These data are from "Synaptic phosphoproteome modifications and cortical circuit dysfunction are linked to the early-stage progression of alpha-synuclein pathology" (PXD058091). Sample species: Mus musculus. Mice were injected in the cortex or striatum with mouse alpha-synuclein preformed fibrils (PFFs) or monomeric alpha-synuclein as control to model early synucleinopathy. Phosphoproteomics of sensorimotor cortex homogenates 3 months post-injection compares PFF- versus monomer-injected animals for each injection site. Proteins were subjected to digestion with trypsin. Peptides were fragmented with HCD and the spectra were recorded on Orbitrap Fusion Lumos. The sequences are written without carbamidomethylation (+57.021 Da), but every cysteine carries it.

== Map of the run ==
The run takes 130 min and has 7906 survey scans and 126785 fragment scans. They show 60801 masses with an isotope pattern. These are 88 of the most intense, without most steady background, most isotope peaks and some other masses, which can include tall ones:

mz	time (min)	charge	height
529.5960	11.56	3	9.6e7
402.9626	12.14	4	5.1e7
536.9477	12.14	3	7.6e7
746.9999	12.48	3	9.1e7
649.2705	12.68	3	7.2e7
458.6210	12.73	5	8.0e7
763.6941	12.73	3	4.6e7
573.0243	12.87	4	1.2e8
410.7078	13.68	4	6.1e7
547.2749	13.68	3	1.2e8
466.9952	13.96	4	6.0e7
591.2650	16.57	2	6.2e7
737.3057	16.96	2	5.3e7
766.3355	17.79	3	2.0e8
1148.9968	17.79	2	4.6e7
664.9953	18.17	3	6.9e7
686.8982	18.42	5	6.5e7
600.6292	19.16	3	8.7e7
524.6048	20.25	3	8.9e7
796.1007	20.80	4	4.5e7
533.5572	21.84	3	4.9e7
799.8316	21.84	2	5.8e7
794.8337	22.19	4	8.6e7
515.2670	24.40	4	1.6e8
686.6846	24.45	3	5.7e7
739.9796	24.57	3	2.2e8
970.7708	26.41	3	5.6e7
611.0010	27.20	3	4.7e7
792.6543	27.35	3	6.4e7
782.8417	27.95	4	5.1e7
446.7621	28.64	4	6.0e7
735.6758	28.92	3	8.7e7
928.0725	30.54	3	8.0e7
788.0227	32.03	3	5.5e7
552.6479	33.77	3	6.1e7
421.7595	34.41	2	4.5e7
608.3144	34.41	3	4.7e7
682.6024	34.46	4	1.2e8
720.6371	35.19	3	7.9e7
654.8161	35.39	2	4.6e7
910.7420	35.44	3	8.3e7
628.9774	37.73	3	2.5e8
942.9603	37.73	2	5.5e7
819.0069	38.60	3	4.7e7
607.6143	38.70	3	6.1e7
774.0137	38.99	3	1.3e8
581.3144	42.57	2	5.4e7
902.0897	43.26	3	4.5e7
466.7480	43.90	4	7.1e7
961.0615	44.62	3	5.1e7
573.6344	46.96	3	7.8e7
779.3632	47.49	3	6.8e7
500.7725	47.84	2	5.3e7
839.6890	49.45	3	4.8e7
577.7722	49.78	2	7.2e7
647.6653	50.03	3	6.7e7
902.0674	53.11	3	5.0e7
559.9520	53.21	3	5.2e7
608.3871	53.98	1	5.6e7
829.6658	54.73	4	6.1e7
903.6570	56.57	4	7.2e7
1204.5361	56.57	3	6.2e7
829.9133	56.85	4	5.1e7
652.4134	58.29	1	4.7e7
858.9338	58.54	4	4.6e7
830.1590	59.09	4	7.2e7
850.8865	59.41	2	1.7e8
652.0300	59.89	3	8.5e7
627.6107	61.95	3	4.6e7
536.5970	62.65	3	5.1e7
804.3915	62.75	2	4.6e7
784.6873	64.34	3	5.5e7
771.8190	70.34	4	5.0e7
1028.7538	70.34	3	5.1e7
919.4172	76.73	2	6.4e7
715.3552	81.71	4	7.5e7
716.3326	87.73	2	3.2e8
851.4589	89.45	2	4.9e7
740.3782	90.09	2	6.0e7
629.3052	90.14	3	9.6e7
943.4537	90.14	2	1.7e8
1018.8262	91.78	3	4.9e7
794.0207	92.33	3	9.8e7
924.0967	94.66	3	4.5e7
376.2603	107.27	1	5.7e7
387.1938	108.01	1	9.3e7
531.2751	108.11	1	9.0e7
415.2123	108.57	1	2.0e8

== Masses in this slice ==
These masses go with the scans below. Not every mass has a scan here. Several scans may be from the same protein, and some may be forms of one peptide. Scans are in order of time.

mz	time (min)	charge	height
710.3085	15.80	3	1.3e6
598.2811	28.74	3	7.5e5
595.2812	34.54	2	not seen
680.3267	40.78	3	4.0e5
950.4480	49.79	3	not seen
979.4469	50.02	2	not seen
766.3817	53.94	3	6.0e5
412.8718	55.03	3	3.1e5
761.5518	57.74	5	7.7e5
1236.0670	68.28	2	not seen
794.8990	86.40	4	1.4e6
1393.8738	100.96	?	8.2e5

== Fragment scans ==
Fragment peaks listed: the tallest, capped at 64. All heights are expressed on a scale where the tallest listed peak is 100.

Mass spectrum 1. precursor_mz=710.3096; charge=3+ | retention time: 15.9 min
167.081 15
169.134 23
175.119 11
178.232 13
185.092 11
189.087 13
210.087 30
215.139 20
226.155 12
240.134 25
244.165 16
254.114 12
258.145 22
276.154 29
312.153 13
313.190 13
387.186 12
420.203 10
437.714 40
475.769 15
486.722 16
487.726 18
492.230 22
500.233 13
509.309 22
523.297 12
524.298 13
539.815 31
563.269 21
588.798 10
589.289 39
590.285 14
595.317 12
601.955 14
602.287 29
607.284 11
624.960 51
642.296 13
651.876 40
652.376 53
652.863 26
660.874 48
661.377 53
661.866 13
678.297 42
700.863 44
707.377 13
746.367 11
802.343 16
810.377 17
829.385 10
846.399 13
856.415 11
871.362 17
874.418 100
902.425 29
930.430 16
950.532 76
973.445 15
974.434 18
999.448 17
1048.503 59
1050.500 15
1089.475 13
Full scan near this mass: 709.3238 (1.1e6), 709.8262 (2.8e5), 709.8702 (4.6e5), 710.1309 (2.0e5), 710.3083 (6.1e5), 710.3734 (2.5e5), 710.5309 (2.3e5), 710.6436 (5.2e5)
ID: ASS(+79.97)PSGKMDGEKPVDASEEK (confidence 65%); else AS(+79.97)SPSGKMDGEKPVDASEEK (confidence 25%)
Peak identities under the best match: 258.145 = y(2)-H2O | 276.154 = y(2) | 387.186 = y(3)-H2O | 437.714 = y(8)++ | 492.230 = y(4) | 563.269 = y(5) | 601.955 = y(17)+++ | 602.287 = y(17)+++ M+1 | 678.297 = y(6) | 810.377 = y(15)++ | 856.415 = y(8)-H2O | 874.418 = y(8) | 902.425 = y(17)++

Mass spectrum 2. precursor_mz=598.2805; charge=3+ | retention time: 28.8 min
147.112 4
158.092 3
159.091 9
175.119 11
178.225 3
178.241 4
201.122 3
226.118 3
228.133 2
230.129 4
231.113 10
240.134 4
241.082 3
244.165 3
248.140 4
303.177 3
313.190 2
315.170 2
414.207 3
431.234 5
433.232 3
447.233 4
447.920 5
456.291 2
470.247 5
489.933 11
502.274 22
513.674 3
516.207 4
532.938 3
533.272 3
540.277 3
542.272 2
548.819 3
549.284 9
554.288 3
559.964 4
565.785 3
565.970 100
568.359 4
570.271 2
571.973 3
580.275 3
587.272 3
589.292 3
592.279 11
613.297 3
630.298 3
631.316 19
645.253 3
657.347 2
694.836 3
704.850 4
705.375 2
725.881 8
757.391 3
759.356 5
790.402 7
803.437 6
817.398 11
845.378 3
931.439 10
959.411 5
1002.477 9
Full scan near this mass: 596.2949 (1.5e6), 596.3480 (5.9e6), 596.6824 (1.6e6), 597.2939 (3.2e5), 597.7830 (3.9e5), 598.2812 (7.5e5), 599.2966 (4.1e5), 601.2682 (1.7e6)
ID: QFEEEKANWEAQQR (confidence 99%)
Peak identities: 158.092 = y(1)-NH3 | 159.091 = W immonium | 175.119 = y(1) | 248.140 = a(2) | 303.177 = y(2) | 414.207 = y(3)-NH3 | 431.234 = y(3) | 502.274 = y(4) | 516.207 = b(4)-H2O | 565.785 = y(9)++ | 592.279 = prec-H2O+++ | 613.297 = y(5)-H2O | 631.316 = y(5) | 645.253 = b(5)-H2O | 694.836 = y(11)++ | 759.356 = y(12)++ | 817.398 = y(6) | 845.378 = b(7)-NH3 | 931.439 = y(7) | 959.411 = b(8)-NH3 | 1002.477 = y(8)

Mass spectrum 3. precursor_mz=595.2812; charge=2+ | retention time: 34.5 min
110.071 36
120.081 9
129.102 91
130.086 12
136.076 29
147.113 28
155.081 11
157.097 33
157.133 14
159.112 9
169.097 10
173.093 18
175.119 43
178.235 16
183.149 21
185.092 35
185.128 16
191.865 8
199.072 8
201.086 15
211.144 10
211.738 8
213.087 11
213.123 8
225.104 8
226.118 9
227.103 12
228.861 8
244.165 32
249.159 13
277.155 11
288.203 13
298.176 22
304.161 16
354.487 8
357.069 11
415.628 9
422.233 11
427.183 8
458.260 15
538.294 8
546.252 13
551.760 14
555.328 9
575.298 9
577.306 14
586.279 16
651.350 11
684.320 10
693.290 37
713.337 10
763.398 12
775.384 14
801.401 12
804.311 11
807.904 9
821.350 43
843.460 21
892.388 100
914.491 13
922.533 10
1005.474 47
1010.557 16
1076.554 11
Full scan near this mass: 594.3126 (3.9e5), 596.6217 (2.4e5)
ID: SPLAQMEEER (confidence 99%)
Peak identities: 157.097 = a(2) | 175.119 = y(1) | 185.092 = b(2) | 298.176 = b(3) | 304.161 = y(2) | 551.760 = y(9)++ | 586.279 = prec-H2O++ | 693.290 = y(5) | 804.311 = y(6)-NH3 | 821.350 = y(6) | 892.388 = y(7) | 1005.474 = y(8)

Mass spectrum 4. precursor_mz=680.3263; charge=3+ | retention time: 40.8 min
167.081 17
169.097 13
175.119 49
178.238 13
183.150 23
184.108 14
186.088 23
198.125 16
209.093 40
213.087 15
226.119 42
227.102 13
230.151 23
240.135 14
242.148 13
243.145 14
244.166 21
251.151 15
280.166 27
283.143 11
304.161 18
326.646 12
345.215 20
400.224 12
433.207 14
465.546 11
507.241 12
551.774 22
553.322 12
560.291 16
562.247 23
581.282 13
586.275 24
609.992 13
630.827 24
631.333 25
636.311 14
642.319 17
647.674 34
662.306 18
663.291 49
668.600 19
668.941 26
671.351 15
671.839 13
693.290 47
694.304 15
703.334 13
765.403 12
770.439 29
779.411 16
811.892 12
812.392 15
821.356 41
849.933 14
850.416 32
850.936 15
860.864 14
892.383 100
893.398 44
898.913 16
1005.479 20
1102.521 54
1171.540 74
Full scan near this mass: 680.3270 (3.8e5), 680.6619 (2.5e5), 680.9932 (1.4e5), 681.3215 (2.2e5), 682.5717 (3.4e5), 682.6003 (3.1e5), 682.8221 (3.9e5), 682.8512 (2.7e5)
Against scan 3, this peptide measures about 849.41 Da heavier. The peaks in common include that scan's y(1), y(2), y(5), y(6), y(7), y(8) and y(9)++.
ID: NKGQLTKS(+79.97)PLAQMEEER (confidence 95%)
Peak identities: 175.119 = y(1) | 186.088 = GQ internal | 226.119 = b(2)-NH3 | 230.151 = TK internal | 242.148 = QL internal | 243.145 = b(2) | 283.143 = b(3)-NH3 | 304.161 = y(2) | 433.207 = y(3) | 551.774 = y(9)++ | 562.247 = y(4) | 586.275 = y(10)-H3PO4++ | 647.674 = prec-H3PO4+++ | 693.290 = y(5) | 770.439 = b(7) | 821.356 = y(6) | 849.933 = y(15)-H3PO4++ | 892.383 = y(7) | 898.913 = y(15)++ | 1005.479 = y(8) | 1102.521 = y(9) | 1171.540 = y(10)-H3PO4

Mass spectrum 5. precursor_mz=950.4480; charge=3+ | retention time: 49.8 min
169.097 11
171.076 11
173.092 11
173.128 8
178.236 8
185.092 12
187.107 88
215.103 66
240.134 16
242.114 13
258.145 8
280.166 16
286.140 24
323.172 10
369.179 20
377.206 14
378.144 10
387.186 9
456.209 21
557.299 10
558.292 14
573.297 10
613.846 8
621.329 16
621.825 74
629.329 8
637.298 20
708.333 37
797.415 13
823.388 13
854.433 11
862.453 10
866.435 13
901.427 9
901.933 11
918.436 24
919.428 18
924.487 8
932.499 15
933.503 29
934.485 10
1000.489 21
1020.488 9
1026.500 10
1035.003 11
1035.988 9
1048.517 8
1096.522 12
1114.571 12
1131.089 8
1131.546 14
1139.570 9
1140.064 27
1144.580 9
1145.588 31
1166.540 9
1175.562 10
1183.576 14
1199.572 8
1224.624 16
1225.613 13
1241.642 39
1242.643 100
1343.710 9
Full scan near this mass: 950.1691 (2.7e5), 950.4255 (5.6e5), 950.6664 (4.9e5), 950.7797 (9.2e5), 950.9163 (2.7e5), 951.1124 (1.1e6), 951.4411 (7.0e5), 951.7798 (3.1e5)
ID: DVATSPIS(+79.97)PTENNTTPPDALTRNTEK (confidence 50%); else DVATSPISPTENNTT(+79.97)PPDALTRNTEK (confidence 20%); else DVATSPISPT(+79.97)ENNTTPPDALTRNTEK (confidence 5%); else DVATS(+79.97)PISPTENNTTPPDALTRNTEK (confidence 5%)
Peak identities under the best match: 187.107 = a(2) | 215.103 = b(2) | 258.145 = a(3) | 286.140 = b(3) | 369.179 = b(4)-H2O | 377.206 = y(3) | 378.144 = PIS(+79.97) internal | 387.186 = b(4) | 456.209 = b(5)-H2O | 621.329 = y(11)++ | 629.329 = y(5)-H2O | 932.499 = y(8) | 1139.570 = y(21)-H3PO4++ | 1144.580 = y(10) | 1224.624 = y(11)-NH3 | 1241.642 = y(11)

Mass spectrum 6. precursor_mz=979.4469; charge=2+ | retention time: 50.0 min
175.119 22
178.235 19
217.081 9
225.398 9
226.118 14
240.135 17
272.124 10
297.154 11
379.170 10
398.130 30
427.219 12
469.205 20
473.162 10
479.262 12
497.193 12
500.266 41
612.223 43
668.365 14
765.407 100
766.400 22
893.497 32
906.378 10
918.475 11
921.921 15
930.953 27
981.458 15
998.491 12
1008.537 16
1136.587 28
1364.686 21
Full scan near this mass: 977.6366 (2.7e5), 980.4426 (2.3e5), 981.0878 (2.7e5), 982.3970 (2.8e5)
ID: (+42.01)-S(+79.97)NNGVDIQDKPPAPPMR (confidence 99%)
Peak identities: 175.119 = y(1) | 272.124 = GVD internal | 500.266 = y(4) | 668.365 = y(6) | 765.407 = y(7) | 893.497 = y(8) | 1008.537 = y(9) | 1136.587 = y(10) | 1364.686 = y(12)

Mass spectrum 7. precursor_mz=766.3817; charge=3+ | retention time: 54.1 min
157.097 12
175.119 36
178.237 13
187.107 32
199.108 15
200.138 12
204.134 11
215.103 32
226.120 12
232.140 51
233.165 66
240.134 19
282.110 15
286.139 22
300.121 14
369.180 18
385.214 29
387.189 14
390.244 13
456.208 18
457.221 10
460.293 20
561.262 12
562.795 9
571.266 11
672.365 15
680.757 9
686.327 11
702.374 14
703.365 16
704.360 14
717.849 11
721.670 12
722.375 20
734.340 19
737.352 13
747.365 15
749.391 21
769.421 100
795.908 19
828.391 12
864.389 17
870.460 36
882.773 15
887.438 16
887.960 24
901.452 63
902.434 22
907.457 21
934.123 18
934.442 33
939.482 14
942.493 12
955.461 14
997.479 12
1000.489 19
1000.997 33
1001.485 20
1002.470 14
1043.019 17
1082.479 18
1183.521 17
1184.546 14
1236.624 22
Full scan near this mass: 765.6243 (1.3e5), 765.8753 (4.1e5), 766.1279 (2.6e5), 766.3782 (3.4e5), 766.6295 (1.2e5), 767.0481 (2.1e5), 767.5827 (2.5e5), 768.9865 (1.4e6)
ID: DVATSPISPTENNTTPPDALTR (confidence 90%)
Peak identities: 175.119 = y(1) | 187.107 = a(2) | 215.103 = b(2) | 286.139 = b(3) | 369.180 = b(4)-H2O | 385.214 = y(7)++ | 387.189 = b(4) | 456.208 = b(5)-H2O | 460.293 = y(4) | 571.266 = b(6) | 672.365 = y(6) | 769.421 = y(7) | 870.460 = y(8) | 997.479 = y(19)-H2O++

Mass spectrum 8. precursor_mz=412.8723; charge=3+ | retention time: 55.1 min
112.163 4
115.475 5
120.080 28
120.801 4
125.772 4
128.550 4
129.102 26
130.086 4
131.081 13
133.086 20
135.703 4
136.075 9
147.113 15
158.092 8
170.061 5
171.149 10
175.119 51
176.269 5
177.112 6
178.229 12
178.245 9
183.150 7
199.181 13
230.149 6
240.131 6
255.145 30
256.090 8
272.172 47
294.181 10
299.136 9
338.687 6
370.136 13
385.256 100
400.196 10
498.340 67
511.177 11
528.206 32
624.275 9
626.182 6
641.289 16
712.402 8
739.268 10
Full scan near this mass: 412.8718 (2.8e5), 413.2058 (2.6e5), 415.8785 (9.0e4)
ID: S(+79.97)ASADNLILPR (confidence 50%); else SAS(+79.97)ADNLILPR (confidence 50%)
Peak identities under the best match: 158.092 = y(1)-NH3 | 175.119 = y(1) | 255.145 = y(2)-NH3 | 272.172 = y(2) | 299.136 = b(4)-H3PO4 | 385.256 = y(3) | 498.340 = y(4) | 528.206 = b(6)-H3PO4 | 626.182 = b(6) | 641.289 = b(7)-H3PO4 | 739.268 = b(7)

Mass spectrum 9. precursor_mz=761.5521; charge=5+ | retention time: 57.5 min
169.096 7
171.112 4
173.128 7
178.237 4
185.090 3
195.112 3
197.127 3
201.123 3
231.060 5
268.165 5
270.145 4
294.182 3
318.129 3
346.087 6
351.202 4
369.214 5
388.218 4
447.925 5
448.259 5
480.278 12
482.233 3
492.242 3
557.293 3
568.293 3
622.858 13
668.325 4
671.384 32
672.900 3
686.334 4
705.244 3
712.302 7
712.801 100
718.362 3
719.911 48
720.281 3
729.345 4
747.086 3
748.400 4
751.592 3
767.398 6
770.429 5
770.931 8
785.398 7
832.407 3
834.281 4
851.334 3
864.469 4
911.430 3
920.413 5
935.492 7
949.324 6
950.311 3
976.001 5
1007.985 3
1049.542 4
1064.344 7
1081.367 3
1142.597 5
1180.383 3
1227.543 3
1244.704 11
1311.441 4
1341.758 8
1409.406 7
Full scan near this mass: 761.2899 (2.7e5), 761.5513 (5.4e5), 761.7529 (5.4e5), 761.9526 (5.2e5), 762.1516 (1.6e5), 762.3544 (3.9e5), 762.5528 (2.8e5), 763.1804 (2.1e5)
ID: TVSETPAVPPVS(+79.97)EDEDDDDDATPPPVIAPRPEHTK (confidence 80%)
Peak identities: 169.096 = PA internal | 171.112 = AV internal | 173.128 = a(2) | 195.112 = PP internal | 197.127 = VP internal | 201.123 = b(2) | 231.060 = DD internal | 268.165 = PAV internal | 270.145 = b(3)-H2O | 294.182 = VPP internal | 318.129 = SET internal | 346.087 = DDD internal | 369.214 = TPAV internal | 447.925 = y(12)+++ | 448.259 = y(12)+++ M+1 | 480.278 = y(13)+++ | 622.858 = y(11)++ | 668.325 = b(7)-H2O | 671.384 = y(12)++ | 686.334 = b(7) | 705.244 = PPVS(+79.97)ED internal | 718.362 = PRPEHT internal | 719.911 = y(13)++ | 729.345 = y(20)+++ | 767.398 = b(8)-H2O | 770.429 = y(14)++ | 770.931 = y(14)++ M+1 | 785.398 = b(8) | 864.469 = y(7) | 935.492 = y(8) | 1227.543 = b(12)-H2O | 1244.704 = y(11) | 1341.758 = y(12)

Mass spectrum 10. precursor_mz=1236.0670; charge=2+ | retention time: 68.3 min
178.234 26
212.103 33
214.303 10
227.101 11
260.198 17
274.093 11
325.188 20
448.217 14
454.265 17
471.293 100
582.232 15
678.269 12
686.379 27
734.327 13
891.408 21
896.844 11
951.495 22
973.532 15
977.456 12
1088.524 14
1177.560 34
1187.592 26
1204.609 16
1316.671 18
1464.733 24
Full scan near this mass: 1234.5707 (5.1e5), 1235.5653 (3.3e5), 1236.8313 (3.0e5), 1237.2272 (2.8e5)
ID: KYSS(+79.97)CSTIFLDDSTVSQPNLK isolated at M+1 (confidence 40%); else KYSSCS(+79.97)TIFLDDSTVSQPNLK isolated at M+1 (confidence 15%); else KYS(+79.97)SCSTIFLDDSTVSQPNLK isolated at M+1 (confidence 15%); else KYSSCST(+79.97)IFLDDSTVSQPNLK isolated at M+1 (confidence 10%)
Peak identities under the best match: 260.198 = y(2) | 325.188 = PNL internal | 448.217 = b(4)-H3PO4 | 454.265 = y(4)-NH3 | 471.293 = y(4) | 686.379 = y(6) | 973.532 = y(9) | 1316.671 = y(12)

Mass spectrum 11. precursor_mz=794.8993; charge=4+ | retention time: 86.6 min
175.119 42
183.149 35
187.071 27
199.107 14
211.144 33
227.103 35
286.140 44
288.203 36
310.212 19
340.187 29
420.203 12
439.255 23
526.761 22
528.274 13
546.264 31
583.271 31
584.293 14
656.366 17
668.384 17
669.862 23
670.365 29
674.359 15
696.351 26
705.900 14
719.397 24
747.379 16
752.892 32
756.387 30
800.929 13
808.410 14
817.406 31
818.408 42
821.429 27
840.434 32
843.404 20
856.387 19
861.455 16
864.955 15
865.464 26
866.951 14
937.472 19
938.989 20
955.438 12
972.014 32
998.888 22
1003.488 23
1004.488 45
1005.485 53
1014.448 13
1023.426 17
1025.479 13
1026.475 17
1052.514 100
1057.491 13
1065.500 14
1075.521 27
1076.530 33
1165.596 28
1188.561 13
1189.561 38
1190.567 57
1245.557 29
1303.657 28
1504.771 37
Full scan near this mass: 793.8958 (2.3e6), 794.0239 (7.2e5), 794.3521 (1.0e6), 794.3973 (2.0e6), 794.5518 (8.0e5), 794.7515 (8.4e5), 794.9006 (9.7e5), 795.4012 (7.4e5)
ID: KGGFLGEEQGAENELLFPSVHSAVEAAYAR (confidence 60%)
Peak identities: 175.119 = y(1) | 747.379 = b(21)+++ | 752.892 = y(14)++ | 818.408 = b(8) | 937.472 = y(9) | 1003.488 = b(10) | 1057.491 = b(11)-NH3 | 1190.567 = b(23)-H2O++ | 1504.771 = y(14)

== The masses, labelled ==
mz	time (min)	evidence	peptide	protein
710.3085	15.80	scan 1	ASS(+79.97)PSGKMDGEKPVDASEEK (site uncertain)	Tars1
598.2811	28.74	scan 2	QFEEEKANWEAQQR	Septin7
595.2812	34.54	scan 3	SPLAQMEEER	Septin7
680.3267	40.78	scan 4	NKGQLTKS(+79.97)PLAQMEEER	Septin7
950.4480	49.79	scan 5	DVATSPIS(+79.97)PTENNTTPPDALTRNTEK (site uncertain)	Pak1
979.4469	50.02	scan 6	(+42.01)-S(+79.97)NNGVDIQDKPPAPPMR	Pak1
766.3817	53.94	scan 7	DVATSPISPTENNTTPPDALTR	Pak1
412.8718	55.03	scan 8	S(+79.97)ASADNLILPR (site uncertain)	Ccny
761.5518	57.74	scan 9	TVSETPAVPPVS(+79.97)EDEDDDDDATPPPVIAPRPEHTK (uncertain)	a variant or close relative of Pak1, if the peptide is right
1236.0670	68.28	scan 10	KYSS(+79.97)CSTIFLDDSTVSQPNLK isolated at M+1 (site uncertain)	Ccny
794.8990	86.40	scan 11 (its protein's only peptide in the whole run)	KGGFLGEEQGAENELLFPSVHSAVEAAYAR (uncertain)	Slc26a1, if the peptide is right (rests on one peptide)
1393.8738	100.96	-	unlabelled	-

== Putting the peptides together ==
- Scans 2, 3 and 4: 3 peptides of Septin-7 (Septin7, O55131). These scans cover residues 326-342 and 402-415 of its 436 residues.
- Scans 5, 6 and 7: 3 peptides of Serine/threonine-protein kinase PAK 1 (Pak1, O88643). These scans cover residues 2-18 and 216-241 of its 545 residues. Scan 9 may belong here too.
- Scans 8 and 10: 2 peptides of Cyclin-Y (Ccny, Q8BGU5). These scans cover residues 97-117 and 324-334 of its 341 residues.